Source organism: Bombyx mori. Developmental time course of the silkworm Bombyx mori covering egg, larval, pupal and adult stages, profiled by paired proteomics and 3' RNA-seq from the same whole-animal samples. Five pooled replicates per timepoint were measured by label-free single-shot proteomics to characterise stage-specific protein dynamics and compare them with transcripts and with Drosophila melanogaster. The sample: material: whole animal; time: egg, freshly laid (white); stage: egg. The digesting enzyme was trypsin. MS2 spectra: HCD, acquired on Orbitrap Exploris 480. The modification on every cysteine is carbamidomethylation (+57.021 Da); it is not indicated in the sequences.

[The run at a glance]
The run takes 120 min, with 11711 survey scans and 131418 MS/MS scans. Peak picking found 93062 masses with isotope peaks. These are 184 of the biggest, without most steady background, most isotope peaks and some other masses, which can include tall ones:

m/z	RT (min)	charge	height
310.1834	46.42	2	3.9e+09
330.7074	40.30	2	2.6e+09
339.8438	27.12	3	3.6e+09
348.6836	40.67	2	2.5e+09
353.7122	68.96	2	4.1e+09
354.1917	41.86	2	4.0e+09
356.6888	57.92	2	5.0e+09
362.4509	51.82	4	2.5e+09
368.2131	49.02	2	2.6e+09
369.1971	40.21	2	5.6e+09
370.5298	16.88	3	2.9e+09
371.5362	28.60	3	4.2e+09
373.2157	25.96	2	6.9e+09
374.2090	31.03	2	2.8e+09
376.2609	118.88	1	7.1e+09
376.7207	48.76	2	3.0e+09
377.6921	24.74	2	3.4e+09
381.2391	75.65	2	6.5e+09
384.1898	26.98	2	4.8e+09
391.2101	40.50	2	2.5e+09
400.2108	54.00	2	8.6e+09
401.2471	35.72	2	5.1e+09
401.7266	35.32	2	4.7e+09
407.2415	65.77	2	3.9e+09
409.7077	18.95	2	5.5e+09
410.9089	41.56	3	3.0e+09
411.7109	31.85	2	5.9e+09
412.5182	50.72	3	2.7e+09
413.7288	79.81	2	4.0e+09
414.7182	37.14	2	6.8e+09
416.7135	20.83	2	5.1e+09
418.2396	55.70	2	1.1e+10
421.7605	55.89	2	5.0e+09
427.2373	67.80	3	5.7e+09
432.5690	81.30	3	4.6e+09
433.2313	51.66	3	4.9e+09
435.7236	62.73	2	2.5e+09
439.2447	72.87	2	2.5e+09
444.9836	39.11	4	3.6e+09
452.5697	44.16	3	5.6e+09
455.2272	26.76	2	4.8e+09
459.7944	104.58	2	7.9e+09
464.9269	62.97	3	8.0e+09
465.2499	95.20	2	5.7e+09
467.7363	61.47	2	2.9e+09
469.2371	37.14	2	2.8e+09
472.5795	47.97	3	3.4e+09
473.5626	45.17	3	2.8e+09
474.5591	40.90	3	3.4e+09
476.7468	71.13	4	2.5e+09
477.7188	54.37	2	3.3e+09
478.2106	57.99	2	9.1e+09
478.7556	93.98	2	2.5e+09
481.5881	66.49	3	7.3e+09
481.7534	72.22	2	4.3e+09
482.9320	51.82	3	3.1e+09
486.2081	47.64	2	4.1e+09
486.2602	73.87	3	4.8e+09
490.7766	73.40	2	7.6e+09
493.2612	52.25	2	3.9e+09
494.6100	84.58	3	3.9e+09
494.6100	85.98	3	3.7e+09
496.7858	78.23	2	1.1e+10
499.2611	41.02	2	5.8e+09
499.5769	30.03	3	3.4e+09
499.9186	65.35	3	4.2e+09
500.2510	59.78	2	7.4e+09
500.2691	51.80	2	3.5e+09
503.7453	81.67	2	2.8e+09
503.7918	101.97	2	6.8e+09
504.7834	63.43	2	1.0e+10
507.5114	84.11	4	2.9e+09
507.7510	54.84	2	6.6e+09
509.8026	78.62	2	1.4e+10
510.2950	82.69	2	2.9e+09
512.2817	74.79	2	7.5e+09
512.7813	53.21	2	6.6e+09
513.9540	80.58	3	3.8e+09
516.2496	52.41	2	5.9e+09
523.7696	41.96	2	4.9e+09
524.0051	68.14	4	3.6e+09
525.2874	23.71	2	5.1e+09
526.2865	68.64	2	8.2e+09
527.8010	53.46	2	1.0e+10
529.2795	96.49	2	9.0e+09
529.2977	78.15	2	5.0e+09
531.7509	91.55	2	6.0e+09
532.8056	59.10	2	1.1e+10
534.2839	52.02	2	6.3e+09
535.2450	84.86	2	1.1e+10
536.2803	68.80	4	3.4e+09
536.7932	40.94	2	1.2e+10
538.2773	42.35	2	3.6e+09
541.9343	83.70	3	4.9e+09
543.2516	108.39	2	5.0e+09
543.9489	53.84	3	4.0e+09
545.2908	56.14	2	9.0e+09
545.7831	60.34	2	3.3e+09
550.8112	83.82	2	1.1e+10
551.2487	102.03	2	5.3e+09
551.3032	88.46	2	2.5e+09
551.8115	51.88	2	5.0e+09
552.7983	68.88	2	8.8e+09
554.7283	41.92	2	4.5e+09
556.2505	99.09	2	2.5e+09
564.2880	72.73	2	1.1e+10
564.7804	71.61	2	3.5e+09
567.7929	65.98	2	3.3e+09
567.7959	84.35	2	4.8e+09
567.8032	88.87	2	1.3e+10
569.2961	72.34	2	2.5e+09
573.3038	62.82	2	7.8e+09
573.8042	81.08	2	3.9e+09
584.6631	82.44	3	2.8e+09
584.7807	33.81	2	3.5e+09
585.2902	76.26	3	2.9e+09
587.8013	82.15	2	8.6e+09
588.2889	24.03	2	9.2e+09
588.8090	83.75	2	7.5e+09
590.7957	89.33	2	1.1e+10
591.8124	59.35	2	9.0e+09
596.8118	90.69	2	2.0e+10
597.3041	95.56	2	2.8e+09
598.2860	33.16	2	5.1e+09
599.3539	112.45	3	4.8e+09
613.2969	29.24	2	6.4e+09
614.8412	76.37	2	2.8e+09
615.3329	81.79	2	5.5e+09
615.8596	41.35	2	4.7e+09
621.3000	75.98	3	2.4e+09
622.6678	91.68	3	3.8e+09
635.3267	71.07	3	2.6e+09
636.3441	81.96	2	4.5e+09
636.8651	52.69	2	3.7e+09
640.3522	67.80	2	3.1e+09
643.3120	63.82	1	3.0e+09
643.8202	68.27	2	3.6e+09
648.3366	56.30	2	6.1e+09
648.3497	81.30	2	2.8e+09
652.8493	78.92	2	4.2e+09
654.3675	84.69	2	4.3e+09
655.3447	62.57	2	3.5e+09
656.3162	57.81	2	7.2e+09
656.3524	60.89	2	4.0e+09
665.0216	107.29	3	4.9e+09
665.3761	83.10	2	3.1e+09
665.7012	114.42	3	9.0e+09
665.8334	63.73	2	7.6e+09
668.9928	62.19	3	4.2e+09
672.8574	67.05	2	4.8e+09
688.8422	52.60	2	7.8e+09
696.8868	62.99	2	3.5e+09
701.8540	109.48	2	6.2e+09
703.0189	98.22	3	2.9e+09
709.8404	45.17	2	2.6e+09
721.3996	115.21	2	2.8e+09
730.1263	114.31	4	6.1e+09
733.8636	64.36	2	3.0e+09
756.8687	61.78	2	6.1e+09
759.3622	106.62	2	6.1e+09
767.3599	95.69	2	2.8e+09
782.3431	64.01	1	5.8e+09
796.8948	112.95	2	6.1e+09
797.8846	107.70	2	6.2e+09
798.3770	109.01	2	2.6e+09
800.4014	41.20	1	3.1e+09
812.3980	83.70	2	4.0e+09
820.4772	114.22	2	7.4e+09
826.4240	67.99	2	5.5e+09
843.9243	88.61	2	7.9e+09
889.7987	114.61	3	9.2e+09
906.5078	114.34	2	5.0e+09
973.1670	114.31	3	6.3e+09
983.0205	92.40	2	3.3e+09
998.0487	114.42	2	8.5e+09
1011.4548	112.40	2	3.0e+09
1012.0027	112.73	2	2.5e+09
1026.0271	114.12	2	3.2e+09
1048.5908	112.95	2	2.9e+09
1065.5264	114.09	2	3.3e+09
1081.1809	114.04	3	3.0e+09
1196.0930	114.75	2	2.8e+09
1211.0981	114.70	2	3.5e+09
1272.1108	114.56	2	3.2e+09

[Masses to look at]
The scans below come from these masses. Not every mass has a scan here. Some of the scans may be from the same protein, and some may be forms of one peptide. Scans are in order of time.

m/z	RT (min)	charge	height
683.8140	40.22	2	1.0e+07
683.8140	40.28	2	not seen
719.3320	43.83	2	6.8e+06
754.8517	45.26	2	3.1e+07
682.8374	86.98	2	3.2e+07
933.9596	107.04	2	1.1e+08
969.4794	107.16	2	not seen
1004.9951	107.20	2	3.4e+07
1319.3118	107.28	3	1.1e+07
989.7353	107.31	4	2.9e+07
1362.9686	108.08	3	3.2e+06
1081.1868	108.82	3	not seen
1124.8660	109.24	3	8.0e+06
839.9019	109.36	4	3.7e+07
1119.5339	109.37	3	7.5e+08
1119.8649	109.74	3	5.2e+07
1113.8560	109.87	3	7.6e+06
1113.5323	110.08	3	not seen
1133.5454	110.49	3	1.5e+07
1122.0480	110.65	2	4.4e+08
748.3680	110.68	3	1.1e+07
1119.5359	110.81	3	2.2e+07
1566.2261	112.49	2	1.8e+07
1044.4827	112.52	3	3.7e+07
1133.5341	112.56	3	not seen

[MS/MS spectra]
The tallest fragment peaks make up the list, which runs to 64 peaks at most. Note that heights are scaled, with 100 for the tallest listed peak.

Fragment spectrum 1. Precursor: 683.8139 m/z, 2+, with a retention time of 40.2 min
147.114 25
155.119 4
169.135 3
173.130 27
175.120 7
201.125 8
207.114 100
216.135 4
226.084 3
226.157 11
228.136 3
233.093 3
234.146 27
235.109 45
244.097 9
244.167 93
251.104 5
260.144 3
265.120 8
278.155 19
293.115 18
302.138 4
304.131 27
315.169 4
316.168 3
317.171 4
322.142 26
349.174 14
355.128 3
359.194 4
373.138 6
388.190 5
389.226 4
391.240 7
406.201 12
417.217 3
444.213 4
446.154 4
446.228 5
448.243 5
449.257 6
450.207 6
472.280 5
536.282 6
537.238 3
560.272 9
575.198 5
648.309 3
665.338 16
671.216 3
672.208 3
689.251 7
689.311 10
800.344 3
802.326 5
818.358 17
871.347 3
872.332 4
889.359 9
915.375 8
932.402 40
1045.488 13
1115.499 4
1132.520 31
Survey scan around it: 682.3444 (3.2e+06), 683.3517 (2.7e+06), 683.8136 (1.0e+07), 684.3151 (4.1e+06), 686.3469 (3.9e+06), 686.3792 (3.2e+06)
Suggested sequence: AYSLNEENSDPK
Posterior probability: 99%
Identified fragments:
147.114  y1
173.130  SL-CO internal
201.125  SL internal
207.114  a2
226.157  y2-H2O
228.136  LN internal
233.093  YS-H2O internal
235.109  b2
244.167  y2
251.104  YS internal
304.131  b3-H2O
315.169  SLN internal
322.142  b3
355.128  NEE-H2O internal
359.194  y3
373.138  NEE internal
417.217  b4-H2O
444.213  SLNE internal
446.154  ENSD internal
446.228  y4
560.272  y5
689.311  y6
800.344  y7-H2O
818.358  y7
915.375  y8-NH3
932.402  y8
1045.488  y9
1115.499  y10-NH3
1132.520  y10

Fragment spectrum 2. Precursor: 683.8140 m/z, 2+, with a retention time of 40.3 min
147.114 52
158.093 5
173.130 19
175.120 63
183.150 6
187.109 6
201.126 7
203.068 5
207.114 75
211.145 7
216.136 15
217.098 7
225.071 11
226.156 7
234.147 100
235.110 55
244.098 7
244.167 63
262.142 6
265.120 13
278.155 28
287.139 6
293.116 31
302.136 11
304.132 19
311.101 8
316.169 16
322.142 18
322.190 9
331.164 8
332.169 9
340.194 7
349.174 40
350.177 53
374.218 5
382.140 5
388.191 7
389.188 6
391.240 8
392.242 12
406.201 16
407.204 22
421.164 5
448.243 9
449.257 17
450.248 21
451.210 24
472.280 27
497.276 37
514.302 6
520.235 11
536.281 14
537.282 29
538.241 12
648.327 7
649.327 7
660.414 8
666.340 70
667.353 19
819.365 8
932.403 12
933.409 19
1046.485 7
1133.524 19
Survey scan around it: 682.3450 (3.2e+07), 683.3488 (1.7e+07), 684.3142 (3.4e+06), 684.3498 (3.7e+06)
The same precursor as scan 1 and at about the same time. Recurring here: scan 1's b2, b3, y1, y2 and y8.
Suggested sequence: AYSLNEENSDPK
Posterior probability: 70%
Identified fragments:
147.114  y1
207.114  a2
217.098  b2-H2O
226.156  y2-H2O
235.110  b2
244.167  y2
304.132  b3-H2O
322.142  b3
932.403  y8

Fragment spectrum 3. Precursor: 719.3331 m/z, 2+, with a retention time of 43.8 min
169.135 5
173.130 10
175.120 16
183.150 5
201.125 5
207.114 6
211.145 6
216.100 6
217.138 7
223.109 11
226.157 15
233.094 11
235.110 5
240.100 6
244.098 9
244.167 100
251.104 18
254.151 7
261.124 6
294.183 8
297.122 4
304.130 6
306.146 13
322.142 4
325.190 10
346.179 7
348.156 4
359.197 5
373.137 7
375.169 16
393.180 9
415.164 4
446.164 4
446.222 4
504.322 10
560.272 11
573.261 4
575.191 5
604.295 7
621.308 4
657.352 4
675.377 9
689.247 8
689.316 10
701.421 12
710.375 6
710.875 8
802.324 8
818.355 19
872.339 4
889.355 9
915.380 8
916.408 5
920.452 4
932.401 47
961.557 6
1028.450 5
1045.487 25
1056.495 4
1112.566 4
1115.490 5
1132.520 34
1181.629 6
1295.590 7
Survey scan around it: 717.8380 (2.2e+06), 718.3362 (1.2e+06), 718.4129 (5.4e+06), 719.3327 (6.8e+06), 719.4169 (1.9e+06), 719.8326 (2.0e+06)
Relative to scan 1, the neutral mass is about 71.04 Da heavier. Recurring here: scan 1's y2, y3, y5, y6, y7, y8, y9 and y10. Moved by the same mass: scan 1's b2 to 306.146 (b3 here), b3 to 393.180 (b4 here).
Suggested sequence: AAYSLNEENSDPK
Posterior probability: 99%
Identified fragments:
173.130  SL-CO internal
201.125  SL internal
207.114  AY-CO internal
223.109  YS-CO internal
226.157  y2-H2O
233.094  YS-H2O internal
235.110  AY internal
244.167  y2
251.104  YS internal
304.130  AYS-H2O internal
306.146  b3
322.142  AYS internal
359.197  y3
373.137  NEE internal
375.169  b4-H2O
393.180  b4
560.272  y5
689.316  y6
818.355  y7
915.380  y8-NH3
932.401  y8
1045.487  y9
1115.490  y10-NH3
1132.520  y10
1295.590  y11

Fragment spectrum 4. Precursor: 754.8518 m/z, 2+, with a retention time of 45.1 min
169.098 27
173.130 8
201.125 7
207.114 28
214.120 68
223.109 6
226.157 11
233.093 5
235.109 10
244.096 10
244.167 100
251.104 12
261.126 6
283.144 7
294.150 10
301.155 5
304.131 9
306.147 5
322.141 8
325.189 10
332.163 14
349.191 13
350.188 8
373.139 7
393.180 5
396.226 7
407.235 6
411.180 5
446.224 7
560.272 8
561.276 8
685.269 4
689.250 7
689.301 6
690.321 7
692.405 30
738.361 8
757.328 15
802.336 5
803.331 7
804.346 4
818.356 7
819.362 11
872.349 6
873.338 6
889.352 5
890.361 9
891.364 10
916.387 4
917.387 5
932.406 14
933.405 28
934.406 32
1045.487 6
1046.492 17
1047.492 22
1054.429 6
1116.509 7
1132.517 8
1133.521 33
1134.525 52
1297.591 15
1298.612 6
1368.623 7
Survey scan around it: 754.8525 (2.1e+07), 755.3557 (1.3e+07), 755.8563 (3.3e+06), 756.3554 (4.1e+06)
Relative to scan 3, this peptide measures about 71.04 Da heavier. Shared peaks include that scan's y2, y5, y7, y8, y9 and y10.
Suggested sequence: AAAYSLNEENSDPK
Posterior probability: 99%
Identified fragments:
214.120  b3
226.157  y2-H2O
244.167  y2
304.131  AYS-H2O internal
306.147  AAY internal
322.141  AYS internal
373.139  NEE internal
393.180  AAYS internal
446.224  y4
560.272  y5
818.356  y7
932.406  y8
1045.487  y9
1132.517  y10

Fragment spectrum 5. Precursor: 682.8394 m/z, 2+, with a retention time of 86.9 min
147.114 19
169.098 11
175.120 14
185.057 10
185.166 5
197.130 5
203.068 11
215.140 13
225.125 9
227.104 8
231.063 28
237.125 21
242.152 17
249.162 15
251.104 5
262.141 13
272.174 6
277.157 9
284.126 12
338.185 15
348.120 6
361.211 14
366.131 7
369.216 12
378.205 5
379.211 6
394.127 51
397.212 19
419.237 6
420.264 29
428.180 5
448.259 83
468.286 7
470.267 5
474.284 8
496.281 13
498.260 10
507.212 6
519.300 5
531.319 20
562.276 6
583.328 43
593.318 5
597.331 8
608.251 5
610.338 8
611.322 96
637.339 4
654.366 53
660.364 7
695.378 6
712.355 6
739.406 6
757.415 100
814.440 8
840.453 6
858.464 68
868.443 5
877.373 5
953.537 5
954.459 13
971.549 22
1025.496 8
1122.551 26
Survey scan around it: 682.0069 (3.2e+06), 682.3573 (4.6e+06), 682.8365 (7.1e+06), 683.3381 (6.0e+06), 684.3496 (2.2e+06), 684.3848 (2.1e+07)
Suggested sequence: DDYLTPEGLVDK
Posterior probability: 99%
Identified fragments:
147.114  y1
203.068  a2
231.063  b2
262.141  y2
284.126  PEG internal
361.211  y3
366.131  a3
378.205  YLT internal
379.211  y7²⁺
394.127  b3
397.212  PEGL internal
496.281  PEGLV internal
507.212  b4
531.319  y5
660.364  y6
739.406  y7-H2O
757.415  y7
840.453  y8-H2O
858.464  y8
953.537  y9-H2O
971.549  y9

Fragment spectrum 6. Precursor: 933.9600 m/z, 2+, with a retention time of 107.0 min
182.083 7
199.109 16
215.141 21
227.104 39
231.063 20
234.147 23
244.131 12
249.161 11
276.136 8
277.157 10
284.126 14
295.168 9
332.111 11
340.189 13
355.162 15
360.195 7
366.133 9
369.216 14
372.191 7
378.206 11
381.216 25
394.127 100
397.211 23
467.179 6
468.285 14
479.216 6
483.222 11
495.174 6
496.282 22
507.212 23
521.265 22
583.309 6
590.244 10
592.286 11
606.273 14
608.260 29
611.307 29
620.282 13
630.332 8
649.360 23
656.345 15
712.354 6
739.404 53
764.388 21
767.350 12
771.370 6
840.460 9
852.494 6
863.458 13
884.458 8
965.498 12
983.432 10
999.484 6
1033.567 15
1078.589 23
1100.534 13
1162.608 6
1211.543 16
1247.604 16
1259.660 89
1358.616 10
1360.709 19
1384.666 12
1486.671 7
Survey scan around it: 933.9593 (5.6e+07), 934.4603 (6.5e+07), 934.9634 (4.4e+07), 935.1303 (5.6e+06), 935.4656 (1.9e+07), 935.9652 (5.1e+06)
Compared with scan 5, the neutral mass is about 502.24 Da heavier. Shared peaks include that scan's b2, b3 and b4. Moved by the same mass: scan 5's y1 to 649.360 (y5 here), y2 to 764.388 (y6 here), y3 to 863.458 (y7 here), y5 to 1033.567 (y9 here), y6 to 1162.608 (y10 here).
Suggested sequence: DDYLTPEGLVDKPELY
Posterior probability: 99%
Identified fragments:
182.083  y1
231.063  b2
277.157  y2-H2O
284.126  PEG internal
295.168  y2
340.189  PEL internal
360.195  YLT-H2O internal
366.133  a3
378.206  YLT internal
394.127  b3
397.211  PEGL internal
468.285  KPEL internal
479.216  a4
496.282  PEGLV internal
507.212  b4
521.265  y4
608.260  b5
611.307  PEGLVD internal
630.332  y11²⁺
649.360  y5
764.388  y6
863.458  y7
1033.567  y9
1162.608  y10
1259.660  y11
1360.709  y12

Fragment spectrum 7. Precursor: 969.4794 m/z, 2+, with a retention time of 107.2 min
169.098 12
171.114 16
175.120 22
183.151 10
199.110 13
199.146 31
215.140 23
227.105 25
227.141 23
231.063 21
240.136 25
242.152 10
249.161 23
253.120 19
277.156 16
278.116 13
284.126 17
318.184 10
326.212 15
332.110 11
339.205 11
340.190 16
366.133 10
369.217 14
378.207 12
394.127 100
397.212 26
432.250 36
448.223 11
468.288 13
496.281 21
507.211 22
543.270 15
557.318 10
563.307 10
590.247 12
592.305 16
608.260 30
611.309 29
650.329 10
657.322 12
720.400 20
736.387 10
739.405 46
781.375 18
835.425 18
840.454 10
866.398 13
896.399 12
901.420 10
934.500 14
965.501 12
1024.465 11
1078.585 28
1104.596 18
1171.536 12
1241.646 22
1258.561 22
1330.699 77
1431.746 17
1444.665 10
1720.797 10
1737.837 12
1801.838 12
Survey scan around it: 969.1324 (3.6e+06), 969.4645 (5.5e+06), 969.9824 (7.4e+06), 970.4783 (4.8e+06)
Against scan 6, the neutral mass is about 71.04 Da heavier. The peaks in common include scan 6's b2, b3, b4 and b5. Moved by the same mass: scan 6's y1 to 253.120 (y2 here), y4 to 592.305 (y5 here), y5 to 720.400 (y6 here), y6 to 835.425 (y7 here), y7 to 934.500 (y8 here).
Suggested sequence: DDYLTPEGLVDKPELYA
Posterior probability: 99%
Identified fragments:
231.063  b2
253.120  y2
284.126  PEG internal
340.190  PEL internal
366.133  a3
378.207  YLT internal
394.127  b3
397.212  PEGL internal
468.288  KPEL internal
496.281  PEGLV internal
507.211  b4
590.247  b5-H2O
592.305  y5
608.260  b5
611.309  PEGLVD internal
720.400  y6
835.425  y7
934.500  y8
1104.596  y10
1330.699  y12
1431.746  y13

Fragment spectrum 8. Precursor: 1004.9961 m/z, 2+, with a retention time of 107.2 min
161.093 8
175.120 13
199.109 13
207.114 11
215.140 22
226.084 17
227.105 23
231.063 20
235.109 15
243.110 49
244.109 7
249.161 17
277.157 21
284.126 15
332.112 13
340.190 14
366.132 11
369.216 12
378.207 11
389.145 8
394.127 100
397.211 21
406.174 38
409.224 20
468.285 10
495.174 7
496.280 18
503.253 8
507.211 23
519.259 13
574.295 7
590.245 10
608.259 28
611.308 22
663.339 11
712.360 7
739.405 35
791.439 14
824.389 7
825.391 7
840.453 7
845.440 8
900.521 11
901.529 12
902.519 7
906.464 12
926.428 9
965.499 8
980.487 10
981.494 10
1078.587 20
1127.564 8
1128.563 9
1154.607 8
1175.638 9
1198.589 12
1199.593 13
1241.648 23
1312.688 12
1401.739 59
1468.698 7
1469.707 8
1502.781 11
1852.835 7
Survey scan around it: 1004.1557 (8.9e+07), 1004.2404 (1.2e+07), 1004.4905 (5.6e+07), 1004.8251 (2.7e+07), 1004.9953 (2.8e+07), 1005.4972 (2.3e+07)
Against scan 7, the neutral mass is about 71.03 Da heavier. Shared peaks include scan 7's b2, b3, b4 and b5. Shifted by that mass: scan 7's y5 to 663.339 (y6 here), y6 to 791.439 (y7 here), y7 to 906.464 (y8 here), y10 to 1175.638 (y11 here), y12 to 1401.739 (y13 here).
Suggested sequence: DDYLTPEGLVDKPELYAA
Posterior probability: 99%
Identified fragments:
161.093  y2
231.063  b2
284.126  PEG internal
340.190  PEL internal
366.132  a3
378.207  YLT internal
394.127  b3
397.211  PEGL internal
468.285  KPEL internal
496.280  PEGLV internal
503.253  PELY internal
507.211  b4
574.295  PELYA internal
590.245  b5-H2O
608.259  b5
611.308  PEGLVD internal
663.339  y6
791.439  y7
906.464  y8
1175.638  y11
1401.739  y13
1502.781  y14

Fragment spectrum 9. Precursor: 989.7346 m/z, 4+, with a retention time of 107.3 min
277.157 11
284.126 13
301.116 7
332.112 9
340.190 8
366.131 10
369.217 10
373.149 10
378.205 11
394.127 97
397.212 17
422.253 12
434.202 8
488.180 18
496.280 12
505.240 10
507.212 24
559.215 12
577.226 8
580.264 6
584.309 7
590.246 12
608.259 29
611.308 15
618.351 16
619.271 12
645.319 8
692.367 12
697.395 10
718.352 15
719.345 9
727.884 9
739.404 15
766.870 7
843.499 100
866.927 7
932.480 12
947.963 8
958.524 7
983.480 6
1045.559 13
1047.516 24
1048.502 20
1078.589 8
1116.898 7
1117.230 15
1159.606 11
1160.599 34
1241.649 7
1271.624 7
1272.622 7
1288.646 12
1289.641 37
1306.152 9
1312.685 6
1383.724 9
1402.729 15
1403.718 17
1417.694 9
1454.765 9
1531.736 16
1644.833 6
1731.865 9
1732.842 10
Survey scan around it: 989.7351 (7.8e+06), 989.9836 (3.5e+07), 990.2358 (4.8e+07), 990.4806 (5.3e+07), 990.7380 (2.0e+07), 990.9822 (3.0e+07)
Relative to scan 8, this peptide measures about 1946.93 Da heavier. Recurring here: that scan's b3, b4 and b5.
Suggested sequence: DDYLTPEGLVDKPELYAAAYSLNEENSDPKTQELK
Posterior probability: 90%
Identified fragments:
277.157  YL internal
284.126  PEG internal
340.190  PEL internal
366.131  a3
378.205  YLT internal
394.127  b3
397.212  PEGL internal
422.253  y7²⁺
496.280  PEGLV internal
507.212  b4
580.264  a5
584.309  PKTQE internal
590.246  b5-H2O
608.259  b5
611.308  PEGLVD internal
618.351  y5
697.395  PKTQEL internal
843.499  y7
947.963  y16²⁺
958.524  y8
983.480  y17²⁺
1045.559  y9
1116.898  y30³⁺
1117.230  y30³⁺ isotope
1159.606  y10
1271.624  y11-NH3
1272.622  y11-NH3 isotope
1288.646  y11
1417.694  y12
1531.736  y13
1644.833  y14
1731.865  y15
Another precursor seems to contribute: EFNDALELDTIVNASGDR/2 at m/z 989.98, with y4 434.202, y5 505.240, b5 577.226, y7 718.352, y9 932.480, y10 1047.516, y11 1160.599, y12 1289.641, y13 1402.729

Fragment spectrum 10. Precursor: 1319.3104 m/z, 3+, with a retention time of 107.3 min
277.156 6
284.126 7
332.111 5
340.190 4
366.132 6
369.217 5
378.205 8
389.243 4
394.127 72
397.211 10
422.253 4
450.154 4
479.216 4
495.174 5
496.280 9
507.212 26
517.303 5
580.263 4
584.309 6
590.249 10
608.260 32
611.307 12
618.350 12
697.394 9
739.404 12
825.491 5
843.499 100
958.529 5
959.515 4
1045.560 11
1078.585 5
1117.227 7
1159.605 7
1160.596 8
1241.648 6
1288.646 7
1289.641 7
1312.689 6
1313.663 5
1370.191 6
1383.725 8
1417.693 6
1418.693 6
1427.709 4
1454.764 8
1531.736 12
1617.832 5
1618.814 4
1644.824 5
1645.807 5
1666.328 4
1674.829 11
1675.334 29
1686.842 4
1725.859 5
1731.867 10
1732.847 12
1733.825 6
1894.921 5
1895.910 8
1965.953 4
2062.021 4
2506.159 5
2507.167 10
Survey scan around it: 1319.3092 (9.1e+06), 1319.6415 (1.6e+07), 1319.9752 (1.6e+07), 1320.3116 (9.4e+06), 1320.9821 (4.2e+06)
The same neutral mass as scan 9, in a different charge state and at about the same time. Recurring here: that scan's y8, y9, y10, y11, y12, y13, y14 and y15.
Suggested sequence: DDYLTPEGLVDKPELYAAAYSLNEENSDPKTQELK
Posterior probability: 99%
Identified fragments:
277.156  YL internal
284.126  PEG internal
340.190  PEL internal
366.132  a3
378.205  YLT internal
389.243  y3
394.127  b3
397.211  PEGL internal
422.253  y7²⁺
479.216  a4
496.280  PEGLV internal
507.212  b4
517.303  y4
580.263  a5
584.309  PKTQE internal
590.249  b5-H2O
608.260  b5
611.307  PEGLVD internal
618.350  y5
697.394  PKTQEL internal
825.491  y7-H2O
843.499  y7
958.529  y8
1045.560  y9
1159.605  y10
1288.646  y11
1289.641  y11 isotope
1417.693  y12
1418.693  y25-NH3²⁺
1531.736  y13
1644.824  y14
1666.328  y30-NH3²⁺
1674.829  y30²⁺
1675.334  y30²⁺ isotope
1731.867  y15
1894.921  y16
1895.910  y16 isotope
1965.953  y17
2062.021  b19

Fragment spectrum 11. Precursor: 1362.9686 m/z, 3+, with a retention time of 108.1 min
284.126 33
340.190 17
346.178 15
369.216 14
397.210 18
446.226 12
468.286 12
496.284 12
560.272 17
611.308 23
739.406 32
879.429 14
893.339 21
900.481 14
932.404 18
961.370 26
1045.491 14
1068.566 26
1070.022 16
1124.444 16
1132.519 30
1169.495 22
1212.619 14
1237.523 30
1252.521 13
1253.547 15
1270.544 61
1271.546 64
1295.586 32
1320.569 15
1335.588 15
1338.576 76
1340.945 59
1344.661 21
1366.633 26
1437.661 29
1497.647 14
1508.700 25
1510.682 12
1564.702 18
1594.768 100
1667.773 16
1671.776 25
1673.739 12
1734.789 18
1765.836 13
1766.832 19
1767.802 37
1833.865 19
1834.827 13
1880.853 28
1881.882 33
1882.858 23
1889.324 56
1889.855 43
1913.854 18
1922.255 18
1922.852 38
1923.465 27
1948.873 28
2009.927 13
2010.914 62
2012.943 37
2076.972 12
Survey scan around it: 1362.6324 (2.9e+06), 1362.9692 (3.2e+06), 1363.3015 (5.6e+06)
Suggested sequence: (+26.02)-M(+15.99)SGEQRDDYLTPEGLVDKPELYAAAYSLNEENSDPK
Posterior probability: 25%
Identified fragments:
284.126  PEG internal
340.190  PEL internal
397.210  PEGL internal
446.226  y4
468.286  KPEL internal
496.284  PEGLV internal
560.272  y5
611.308  PEGLVD internal
932.404  y8
961.370  b8
1045.491  y9
1070.022  y19²⁺
1124.444  b9
1132.519  y10
1237.523  b10
1295.586  y11
1320.569  b11-H2O
1338.576  b11
1366.633  y12
1437.661  y13
1508.700  y14
1671.776  y15
1734.789  b15
1766.832  y16-H2O
1767.802  y16-NH3
1833.865  b16
1913.854  b34-NH3²⁺
1948.873  b17
2076.972  b18

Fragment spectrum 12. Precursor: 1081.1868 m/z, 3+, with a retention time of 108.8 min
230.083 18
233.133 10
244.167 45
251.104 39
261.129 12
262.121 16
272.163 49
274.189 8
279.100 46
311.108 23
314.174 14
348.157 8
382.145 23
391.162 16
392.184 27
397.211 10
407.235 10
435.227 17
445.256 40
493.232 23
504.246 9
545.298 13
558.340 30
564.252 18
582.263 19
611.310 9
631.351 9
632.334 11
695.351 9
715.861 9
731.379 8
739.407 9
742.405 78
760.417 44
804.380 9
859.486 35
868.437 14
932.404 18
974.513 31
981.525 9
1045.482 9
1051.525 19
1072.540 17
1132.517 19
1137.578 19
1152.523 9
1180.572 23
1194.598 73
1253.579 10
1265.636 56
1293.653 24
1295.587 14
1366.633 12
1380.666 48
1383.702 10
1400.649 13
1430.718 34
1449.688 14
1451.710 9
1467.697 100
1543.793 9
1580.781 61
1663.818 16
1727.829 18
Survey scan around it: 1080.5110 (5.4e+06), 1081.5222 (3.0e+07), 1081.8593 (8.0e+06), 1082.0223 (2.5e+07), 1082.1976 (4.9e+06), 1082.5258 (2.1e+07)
Against scan 4, the neutral mass is about 1732.85 Da heavier. Shared peaks include scan 4's y2, y8, y9 and y10.
Suggested sequence: DYLTPEGLVDKPELYAAAYSLNEENSDPK
Posterior probability: 90%
Identified fragments:
244.167  y2
251.104  a2
279.100  b2
392.184  b3
493.232  b4
932.404  y8
1045.482  y9
1132.517  y10
1295.587  y11
1366.633  y12

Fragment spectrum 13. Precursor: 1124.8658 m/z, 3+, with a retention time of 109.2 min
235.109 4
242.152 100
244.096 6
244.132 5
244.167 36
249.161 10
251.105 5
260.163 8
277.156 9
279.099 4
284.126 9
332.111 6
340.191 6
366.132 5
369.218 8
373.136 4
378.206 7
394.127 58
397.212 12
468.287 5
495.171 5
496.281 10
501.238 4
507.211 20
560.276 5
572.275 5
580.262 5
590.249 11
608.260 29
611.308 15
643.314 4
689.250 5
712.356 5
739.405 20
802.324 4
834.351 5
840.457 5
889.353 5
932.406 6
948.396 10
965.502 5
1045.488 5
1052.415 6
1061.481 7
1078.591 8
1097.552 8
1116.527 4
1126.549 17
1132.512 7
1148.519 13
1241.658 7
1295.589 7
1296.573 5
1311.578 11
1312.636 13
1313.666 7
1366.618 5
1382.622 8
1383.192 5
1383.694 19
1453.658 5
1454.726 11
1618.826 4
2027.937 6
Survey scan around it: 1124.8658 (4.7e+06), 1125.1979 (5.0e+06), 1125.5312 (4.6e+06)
Suggested sequence: no reliable match

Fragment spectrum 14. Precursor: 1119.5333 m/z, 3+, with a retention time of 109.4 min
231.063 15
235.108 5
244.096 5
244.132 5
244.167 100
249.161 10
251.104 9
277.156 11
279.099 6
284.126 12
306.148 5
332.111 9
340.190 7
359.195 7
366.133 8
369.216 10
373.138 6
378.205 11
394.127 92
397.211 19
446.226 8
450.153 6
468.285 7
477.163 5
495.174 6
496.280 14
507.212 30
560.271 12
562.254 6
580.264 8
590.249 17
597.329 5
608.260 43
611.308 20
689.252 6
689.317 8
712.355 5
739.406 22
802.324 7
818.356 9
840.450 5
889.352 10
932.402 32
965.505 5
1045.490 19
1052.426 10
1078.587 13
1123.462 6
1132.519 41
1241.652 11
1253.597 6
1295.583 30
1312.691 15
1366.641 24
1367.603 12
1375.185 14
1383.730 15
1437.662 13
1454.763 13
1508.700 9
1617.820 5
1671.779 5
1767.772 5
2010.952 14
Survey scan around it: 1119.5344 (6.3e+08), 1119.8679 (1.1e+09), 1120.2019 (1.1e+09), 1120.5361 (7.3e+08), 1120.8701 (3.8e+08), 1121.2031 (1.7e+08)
Relative to scan 12, this peptide measures about 115.04 Da heavier. The peaks in common include that scan's y2, y8, y9, y10 and y11. Moved by the same mass: that scan's b3 to 507.212 (b4 here), b4 to 608.260 (b5 here).
Suggested sequence: DDYLTPEGLVDKPELYAAAYSLNEENSDPK
Posterior probability: 99%
Identified fragments:
231.063  b2
235.108  YA internal
244.096  NE internal
244.132  DK internal
244.167  y2
249.161  YL-CO internal
251.104  YS internal
277.156  YL internal
279.099  DY internal
284.126  PEG internal
306.148  YAA internal
340.190  PEL internal
359.195  y3
366.133  a3
373.138  NEE internal
378.205  YLT internal
394.127  b3
397.211  PEGL internal
446.226  y4
468.285  KPEL internal
496.280  PEGLV internal
507.212  b4
560.271  y5
580.264  a5
590.249  b5-H2O
608.260  b5
611.308  PEGLVD internal
689.317  y6
818.356  y7
932.402  y8
1045.490  y9
1132.519  y10
1295.583  y11
1375.185  y25²⁺
1437.662  y13
1508.700  y14
2010.952  y18

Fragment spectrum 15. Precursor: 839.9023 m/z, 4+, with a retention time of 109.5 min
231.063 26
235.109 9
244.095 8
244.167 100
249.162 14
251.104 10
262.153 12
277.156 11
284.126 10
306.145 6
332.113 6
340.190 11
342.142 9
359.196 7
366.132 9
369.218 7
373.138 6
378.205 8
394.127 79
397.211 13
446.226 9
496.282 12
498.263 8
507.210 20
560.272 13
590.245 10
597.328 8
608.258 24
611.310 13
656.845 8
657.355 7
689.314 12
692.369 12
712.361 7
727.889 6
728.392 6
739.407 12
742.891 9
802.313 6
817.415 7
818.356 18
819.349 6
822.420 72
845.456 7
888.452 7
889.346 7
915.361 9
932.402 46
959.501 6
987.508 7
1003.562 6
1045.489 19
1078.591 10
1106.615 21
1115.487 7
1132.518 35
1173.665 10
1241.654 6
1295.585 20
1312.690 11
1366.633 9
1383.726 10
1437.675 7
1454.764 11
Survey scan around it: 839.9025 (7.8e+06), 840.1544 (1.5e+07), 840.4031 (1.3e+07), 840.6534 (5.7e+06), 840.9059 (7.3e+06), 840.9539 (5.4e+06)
Same neutral mass as scan 14, in a different charge state and at about the same time. Recurring here: that scan's y5, y6, y7, y8, y9, y10, y11 and y13.
Suggested sequence: DDYLTPEGLVDKPELYAAAYSLNEENSDPK
Posterior probability: 99%
Identified fragments:
231.063  b2
235.109  YA internal
244.095  NE internal
244.167  y2
249.162  YL-CO internal
251.104  YS internal
277.156  YL internal
284.126  PEG internal
306.145  YAA internal
340.190  PEL internal
359.196  y3
366.132  a3
373.138  NEE internal
378.205  YLT internal
394.127  b3
397.211  PEGL internal
446.226  y4
496.282  PEGLV internal
507.210  b4
560.272  y5
590.245  b5-H2O
608.258  b5
611.310  PEGLVD internal
689.314  y6
818.356  y7
932.402  y8
1045.489  y9
1115.487  y10-NH3
1132.518  y10
1295.585  y11
1366.633  y12
1437.675  y13

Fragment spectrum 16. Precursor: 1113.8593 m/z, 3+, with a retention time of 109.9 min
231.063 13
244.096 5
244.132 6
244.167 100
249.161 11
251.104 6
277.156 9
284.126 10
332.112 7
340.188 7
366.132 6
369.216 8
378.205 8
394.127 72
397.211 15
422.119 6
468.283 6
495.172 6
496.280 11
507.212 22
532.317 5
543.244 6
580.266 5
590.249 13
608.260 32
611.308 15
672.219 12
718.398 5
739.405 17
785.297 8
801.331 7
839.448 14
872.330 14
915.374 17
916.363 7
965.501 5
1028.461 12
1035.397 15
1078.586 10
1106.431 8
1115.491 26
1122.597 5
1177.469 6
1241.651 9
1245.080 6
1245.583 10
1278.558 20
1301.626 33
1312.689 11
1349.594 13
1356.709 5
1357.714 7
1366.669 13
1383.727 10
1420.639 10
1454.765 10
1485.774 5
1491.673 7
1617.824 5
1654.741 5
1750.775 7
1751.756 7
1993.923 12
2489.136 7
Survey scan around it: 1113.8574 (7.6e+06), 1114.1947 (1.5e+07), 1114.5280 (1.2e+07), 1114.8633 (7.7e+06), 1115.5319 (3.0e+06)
Relative to scan 14, the neutral mass is about 17.02 Da lighter. Shared peaks include that scan's b2, b3, b4, b5 and y2. Shifted by that mass: scan 14's y5 to 543.244, y7 to 801.331, y8 to 915.374, y9 to 1028.461, y10 to 1115.491.
Suggested sequence: DDYLTPEGLVDKPELYAAAYSLNEEN(-17.03)SDPK
Posterior probability: 70%
Identified fragments:
231.063  b2
244.096  NE internal
244.132  DK internal
244.167  y2
249.161  YL-CO internal
251.104  YS internal
277.156  YL internal
284.126  PEG internal
340.188  PEL internal
366.132  a3
378.205  YLT internal
394.127  b3
397.211  PEGL internal
468.283  KPEL internal
496.280  PEGLV internal
507.212  b4
543.244  y5
580.266  a5
590.249  b5-H2O
608.260  b5
611.308  PEGLVD internal
801.331  y7
915.374  y8
1028.461  y9
1115.491  y10
1278.558  y11
1349.594  y12
1366.669  y25²⁺
1420.639  y13
1491.673  y14
1654.741  y15
1993.923  y18

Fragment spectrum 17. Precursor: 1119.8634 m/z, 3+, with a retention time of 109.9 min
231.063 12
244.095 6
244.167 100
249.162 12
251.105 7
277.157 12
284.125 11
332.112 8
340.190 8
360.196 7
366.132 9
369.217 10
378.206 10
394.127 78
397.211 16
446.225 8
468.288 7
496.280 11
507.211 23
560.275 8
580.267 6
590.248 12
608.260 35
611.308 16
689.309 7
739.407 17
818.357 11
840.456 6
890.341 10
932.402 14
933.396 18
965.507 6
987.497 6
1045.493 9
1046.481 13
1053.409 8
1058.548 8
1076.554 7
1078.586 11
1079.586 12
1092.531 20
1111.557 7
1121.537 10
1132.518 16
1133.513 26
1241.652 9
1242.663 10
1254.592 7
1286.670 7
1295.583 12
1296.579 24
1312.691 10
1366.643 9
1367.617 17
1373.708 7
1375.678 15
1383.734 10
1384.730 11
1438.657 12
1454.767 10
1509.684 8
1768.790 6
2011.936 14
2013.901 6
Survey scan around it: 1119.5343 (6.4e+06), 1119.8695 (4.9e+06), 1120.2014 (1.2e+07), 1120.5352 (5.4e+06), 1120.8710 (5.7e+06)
Relative to scan 15, this peptide measures about 0.99 Da heavier. The peaks in common include that scan's b3, b4, b5, y2, y4, y5, y6 and y7. Moved by the same mass: scan 15's y8 to 933.396, y9 to 1046.481, y10 to 1133.513, y11 to 1296.579, y12 to 1367.617.
Suggested sequence: DDYLTPEGLVDKPELYAAAYSLN(+0.98)EENSDPK
Posterior probability: 80%
Identified fragments:
231.063  b2
244.095  EN internal
244.167  y2
249.162  YL-CO internal
251.105  YS internal
277.157  YL internal
284.125  PEG internal
340.190  PEL internal
360.196  YLT-H2O internal
366.132  a3
378.206  YLT internal
394.127  b3
397.211  PEGL internal
446.225  y4
468.288  KPEL internal
496.280  PEGLV internal
507.211  b4
560.275  y5
580.267  a5
590.248  b5-H2O
608.260  b5
611.308  PEGLVD internal
689.309  y6
818.357  y7
933.396  y8
987.497  b18-NH3²⁺
1046.481  y9
1133.513  y10
1296.579  y11
1366.643  y25-H2O²⁺
1367.617  y12
1375.678  y25²⁺
1438.657  y13
1509.684  y14
1768.790  y16-NH3
2011.936  y18

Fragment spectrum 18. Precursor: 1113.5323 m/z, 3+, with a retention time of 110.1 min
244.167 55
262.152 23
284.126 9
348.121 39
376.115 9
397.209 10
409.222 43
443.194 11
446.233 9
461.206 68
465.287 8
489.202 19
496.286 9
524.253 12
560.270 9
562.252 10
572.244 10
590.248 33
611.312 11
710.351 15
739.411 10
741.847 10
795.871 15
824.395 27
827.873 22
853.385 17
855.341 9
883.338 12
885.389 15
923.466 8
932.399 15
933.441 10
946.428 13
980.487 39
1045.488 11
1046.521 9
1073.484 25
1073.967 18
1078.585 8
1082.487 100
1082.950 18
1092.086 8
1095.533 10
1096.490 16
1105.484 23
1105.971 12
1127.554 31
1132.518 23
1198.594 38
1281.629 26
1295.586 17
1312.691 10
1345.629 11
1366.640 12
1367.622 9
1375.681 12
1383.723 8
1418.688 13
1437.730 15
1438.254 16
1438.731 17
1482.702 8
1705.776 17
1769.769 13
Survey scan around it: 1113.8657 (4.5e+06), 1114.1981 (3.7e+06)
Suggested sequence: D(-18.01)DYLTPEGLVDKPELYAAAYSLNEENSDPK
Posterior probability: 20%
Runners-up: DD(-18.01)YLTPEGLVDKPELYAAAYSLNEENSDPK (prob. 20%)
Identified fragments (first sequence):
244.167  y2
284.126  PEG internal
348.121  a3
376.115  b3
397.209  PEGL internal
446.233  y4
461.206  a4
489.202  b4
560.270  y5
562.252  a5
572.244  b5-H2O
590.248  b5
827.873  y15-NH3²⁺
932.399  y8
1045.488  y9
1095.533  b20-NH3²⁺
1132.518  y10
1295.586  y11

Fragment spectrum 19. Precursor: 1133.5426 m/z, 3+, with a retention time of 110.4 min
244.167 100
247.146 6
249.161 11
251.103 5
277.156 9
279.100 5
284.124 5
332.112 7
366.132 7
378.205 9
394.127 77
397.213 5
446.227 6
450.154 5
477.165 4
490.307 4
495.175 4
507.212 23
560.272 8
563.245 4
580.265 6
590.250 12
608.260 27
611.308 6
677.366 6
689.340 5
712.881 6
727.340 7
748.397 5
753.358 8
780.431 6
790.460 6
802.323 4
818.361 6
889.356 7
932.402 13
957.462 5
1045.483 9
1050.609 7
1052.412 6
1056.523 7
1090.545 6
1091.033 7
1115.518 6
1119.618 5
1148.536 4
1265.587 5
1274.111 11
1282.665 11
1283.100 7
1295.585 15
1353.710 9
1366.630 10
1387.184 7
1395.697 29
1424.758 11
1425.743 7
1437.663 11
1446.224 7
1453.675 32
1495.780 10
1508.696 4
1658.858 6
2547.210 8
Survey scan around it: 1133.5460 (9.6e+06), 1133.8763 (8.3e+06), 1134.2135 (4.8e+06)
Against scan 15, this peptide measures about 42.03 Da heavier. Recurring here: that scan's y4, y5, y7, y8, y9, y11, y12 and y13.
Suggested sequence: DDYLTPEGLVDK(+42.01)PELYAAAYSLNEENSDPK
Posterior probability: 75%
Identified fragments:
244.167  y2
249.161  YL-CO internal
251.103  YS internal
277.156  YL internal
279.100  DY internal
284.124  PEG internal
366.132  a3
378.205  YLT internal
394.127  b3
397.213  K(+42.01)PE internal
446.227  y4
507.212  b4
560.272  y5
580.265  a5
590.250  b5-H2O
608.260  b5
611.308  PEGLVD internal
818.361  y7
932.402  y8
1045.483  y9
1091.033  y19²⁺
1148.536  y20²⁺
1295.585  y11
1366.630  y12
1387.184  y25-H2O²⁺
1437.663  y13
1508.696  y14

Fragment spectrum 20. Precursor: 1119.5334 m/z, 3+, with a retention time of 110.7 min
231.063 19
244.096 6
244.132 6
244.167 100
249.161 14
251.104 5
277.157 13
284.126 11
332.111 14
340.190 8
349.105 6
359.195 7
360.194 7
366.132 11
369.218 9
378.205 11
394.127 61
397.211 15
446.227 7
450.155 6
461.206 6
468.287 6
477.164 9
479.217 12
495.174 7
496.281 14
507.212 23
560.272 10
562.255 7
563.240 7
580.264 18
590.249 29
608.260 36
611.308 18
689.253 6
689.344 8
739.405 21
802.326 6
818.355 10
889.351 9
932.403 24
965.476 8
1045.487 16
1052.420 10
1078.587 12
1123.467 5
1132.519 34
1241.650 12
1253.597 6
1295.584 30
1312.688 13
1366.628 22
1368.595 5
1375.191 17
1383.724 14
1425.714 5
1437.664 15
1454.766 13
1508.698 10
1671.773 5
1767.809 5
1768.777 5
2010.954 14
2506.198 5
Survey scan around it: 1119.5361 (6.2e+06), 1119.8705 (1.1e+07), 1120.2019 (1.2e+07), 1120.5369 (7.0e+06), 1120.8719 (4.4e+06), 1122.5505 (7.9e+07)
Same precursor as scan 14. Shared peaks include that scan's y7, y8, y9, y10, y11, y13, y14 and y18.
Suggested sequence: DDYLTPEGLVDKPELYAAAYSLNEENSDPK
Posterior probability: 99%
Identified fragments:
231.063  b2
244.096  NE internal
244.132  DK internal
244.167  y2
249.161  YL-CO internal
251.104  YS internal
277.157  YL internal
284.126  PEG internal
340.190  PEL internal
359.195  y3
360.194  YLT-H2O internal
366.132  a3
378.205  YLT internal
394.127  b3
397.211  PEGL internal
446.227  y4
468.287  KPEL internal
479.217  a4
496.281  PEGLV internal
507.212  b4
560.272  y5
580.264  a5
590.249  b5-H2O
608.260  b5
611.308  PEGLVD internal
818.355  y7
932.403  y8
1045.487  y9
1132.519  y10
1295.584  y11
1366.628  y12
1437.664  y13
1508.698  y14
1671.773  y15
1767.809  y16-NH3
2010.954  y18
2506.198  y23-NH3

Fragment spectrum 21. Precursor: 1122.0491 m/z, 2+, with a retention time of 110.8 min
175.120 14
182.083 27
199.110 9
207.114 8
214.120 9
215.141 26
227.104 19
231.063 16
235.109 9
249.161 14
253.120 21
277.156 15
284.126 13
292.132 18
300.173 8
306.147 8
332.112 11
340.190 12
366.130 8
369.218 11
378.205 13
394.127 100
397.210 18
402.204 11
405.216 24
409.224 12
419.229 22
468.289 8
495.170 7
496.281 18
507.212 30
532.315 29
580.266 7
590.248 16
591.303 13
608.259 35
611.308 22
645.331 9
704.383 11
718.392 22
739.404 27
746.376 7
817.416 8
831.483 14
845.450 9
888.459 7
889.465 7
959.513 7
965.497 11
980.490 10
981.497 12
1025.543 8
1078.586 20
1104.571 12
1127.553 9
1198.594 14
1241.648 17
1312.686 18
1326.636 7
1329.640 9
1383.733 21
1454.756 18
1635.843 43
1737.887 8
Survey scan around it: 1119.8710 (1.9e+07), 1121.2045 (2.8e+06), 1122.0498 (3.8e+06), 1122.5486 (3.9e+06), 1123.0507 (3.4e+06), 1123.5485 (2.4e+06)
Compared with scan 8, this peptide measures about 234.11 Da heavier. Recurring here: scan 8's b2, b3, b4 and b5. Shifted by that mass: that scan's y7 to 1025.543 (y9 here), y13 to 1635.843 (y15 here).
Suggested sequence: DDYLTPEGLVDKPELYAAAY
Posterior probability: 90%
Identified fragments:
182.083  y1
214.120  AAA internal
231.063  b2
235.109  y2-H2O
253.120  y2
284.126  PEG internal
306.147  y3-H2O
340.190  PEL internal
366.130  a3
378.205  YLT internal
394.127  b3
397.210  PEGL internal
419.229  LYAA internal
496.281  PEGLV internal
507.212  b4
580.266  a5
590.248  b5-H2O
608.259  b5
611.308  PEGLVD internal
645.331  PELYAA internal
1025.543  y9
1329.640  b12-NH3
1635.843  y15

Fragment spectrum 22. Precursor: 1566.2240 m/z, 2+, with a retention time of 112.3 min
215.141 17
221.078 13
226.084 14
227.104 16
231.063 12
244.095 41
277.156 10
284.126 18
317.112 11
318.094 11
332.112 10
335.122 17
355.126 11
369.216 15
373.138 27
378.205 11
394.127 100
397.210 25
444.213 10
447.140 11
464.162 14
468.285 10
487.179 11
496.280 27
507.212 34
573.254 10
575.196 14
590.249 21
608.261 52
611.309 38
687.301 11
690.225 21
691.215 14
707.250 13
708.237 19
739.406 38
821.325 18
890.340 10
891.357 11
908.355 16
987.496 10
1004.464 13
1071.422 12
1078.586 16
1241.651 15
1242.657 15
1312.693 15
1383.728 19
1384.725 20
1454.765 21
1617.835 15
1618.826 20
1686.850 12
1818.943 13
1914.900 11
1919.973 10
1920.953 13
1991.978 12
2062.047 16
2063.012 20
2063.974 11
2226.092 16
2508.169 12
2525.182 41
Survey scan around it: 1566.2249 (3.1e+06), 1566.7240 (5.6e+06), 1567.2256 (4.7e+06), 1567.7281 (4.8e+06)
Relative to scan 14, the neutral mass is about 225.14 Da lighter. Recurring here: that scan's b2, b3, b4 and b5. Shifted by that mass: that scan's y4 to 221.078 (y2 here), y5 to 335.122 (y3 here), y6 to 464.162 (y4 here), y8 to 707.250 (y6 here).
Suggested sequence: DDYLTPEGLVDKPELYAAAYSLNEENSD
Posterior probability: 90%
Identified fragments:
221.078  y2
231.063  b2
284.126  PEG internal
317.112  y3-H2O
318.094  y3-NH3
335.122  y3
355.126  NEE-H2O internal
373.138  NEE internal
378.205  YLT internal
394.127  b3
397.210  PEGL internal
444.213  SLNE internal
447.140  y4-NH3
464.162  y4
468.285  KPEL internal
487.179  NEEN internal
496.280  PEGLV internal
507.212  b4
575.196  y5-H2O
590.249  b5-H2O
608.261  b5
611.309  PEGLVD internal
687.301  b6-H2O
690.225  y6-NH3
707.250  y6
890.340  y8-NH3
1004.464  b9

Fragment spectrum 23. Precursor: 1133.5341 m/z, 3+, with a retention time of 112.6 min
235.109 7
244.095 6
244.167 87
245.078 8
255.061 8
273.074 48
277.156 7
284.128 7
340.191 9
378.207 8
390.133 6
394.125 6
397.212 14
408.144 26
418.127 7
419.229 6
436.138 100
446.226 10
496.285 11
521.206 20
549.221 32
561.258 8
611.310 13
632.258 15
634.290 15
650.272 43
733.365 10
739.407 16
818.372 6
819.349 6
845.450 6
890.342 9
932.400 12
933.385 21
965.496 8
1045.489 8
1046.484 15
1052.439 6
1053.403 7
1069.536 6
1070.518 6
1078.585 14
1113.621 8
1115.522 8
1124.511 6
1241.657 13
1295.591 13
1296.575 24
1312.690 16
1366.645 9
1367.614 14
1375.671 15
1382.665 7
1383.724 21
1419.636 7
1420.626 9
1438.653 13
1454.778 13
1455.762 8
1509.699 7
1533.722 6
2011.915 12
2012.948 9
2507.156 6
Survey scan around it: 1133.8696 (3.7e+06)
Suggested sequence: (+42.01)-DDYLTPEGLVDKPELYAAAYSLNEENSDPK
Posterior probability: 40%
Identified fragments:
235.109  YA internal
244.095  NE internal
244.167  y2
245.078  a2
255.061  b2-H2O
273.074  b2
277.156  YL internal
284.128  PEG internal
340.191  PEL internal
378.207  YLT internal
397.212  PEGL internal
408.144  a3
418.127  b3-H2O
419.229  LYAA internal
436.138  b3
446.226  y4
549.221  b4
611.310  PEGLVD internal
632.258  b5-H2O
650.272  b5
818.372  y7
932.400  y8
933.385  b8
1045.489  y9
1046.484  b9
1295.591  y11
1366.645  y25-NH3²⁺
1419.636  y13-H2O
1420.626  y13-NH3

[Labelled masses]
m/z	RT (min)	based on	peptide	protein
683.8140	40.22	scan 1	AYSLNEENSDPK	VG
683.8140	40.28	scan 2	AYSLNEENSDPK (uncertain)	VG, if the peptide is right
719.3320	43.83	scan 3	AAYSLNEENSDPK	VG
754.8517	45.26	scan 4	AAAYSLNEENSDPK	VG
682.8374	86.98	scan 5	DDYLTPEGLVDK	VG
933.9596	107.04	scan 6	DDYLTPEGLVDKPELY	VG
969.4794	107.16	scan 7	DDYLTPEGLVDKPELYA	VG
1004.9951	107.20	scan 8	DDYLTPEGLVDKPELYAA	VG
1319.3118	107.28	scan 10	DDYLTPEGLVDKPELYAAAYSLNEENSDPKTQELK	VG
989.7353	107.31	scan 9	DDYLTPEGLVDKPELYAAAYSLNEENSDPKTQELK	VG
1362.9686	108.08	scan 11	(+26.02)-M(+15.99)SGEQRDDYLTPEGLVDKPELYAAAYSLNEENSDPK (only a guess)	VG, if the peptide is right
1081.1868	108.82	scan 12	DYLTPEGLVDKPELYAAAYSLNEENSDPK	VG
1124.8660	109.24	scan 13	unassigned	-
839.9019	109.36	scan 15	DDYLTPEGLVDKPELYAAAYSLNEENSDPK	VG
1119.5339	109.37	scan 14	DDYLTPEGLVDKPELYAAAYSLNEENSDPK	VG
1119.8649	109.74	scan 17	DDYLTPEGLVDKPELYAAAYSLN(+0.98)EENSDPK (uncertain)	VG, if the peptide is right
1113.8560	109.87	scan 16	DDYLTPEGLVDKPELYAAAYSLNEEN(-17.03)SDPK (uncertain)	VG, if the peptide is right
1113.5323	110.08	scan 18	D(-18.01)DYLTPEGLVDKPELYAAAYSLNEENSDPK (only a guess)	VG, if the peptide is right
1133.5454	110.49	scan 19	DDYLTPEGLVDK(+42.01)PELYAAAYSLNEENSDPK (uncertain)	VG, if the peptide is right
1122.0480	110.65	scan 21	DDYLTPEGLVDKPELYAAAY	VG
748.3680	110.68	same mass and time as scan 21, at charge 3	DDYLTPEGLVDKPELYAAAY	VG
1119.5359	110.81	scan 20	DDYLTPEGLVDKPELYAAAYSLNEENSDPK	VG
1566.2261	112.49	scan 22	DDYLTPEGLVDKPELYAAAYSLNEENSD	VG
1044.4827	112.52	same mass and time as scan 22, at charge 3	DDYLTPEGLVDKPELYAAAYSLNEENSD	VG
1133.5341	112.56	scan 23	(+42.01)-DDYLTPEGLVDKPELYAAAYSLNEENSDPK (only a guess)	VG, if the peptide is right

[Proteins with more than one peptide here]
- Scans 1, 3, 4, 5, 6, 7, 8, 9, 10, 12, 14, 15, 20, 21 and 22: 12 peptides of Vitellogenin (VG, Q27309). These scans cover residues 1611-1645 of its 1782 residues. Scans 2, 11, 16, 17, 18, 19 and 23 may belong here too.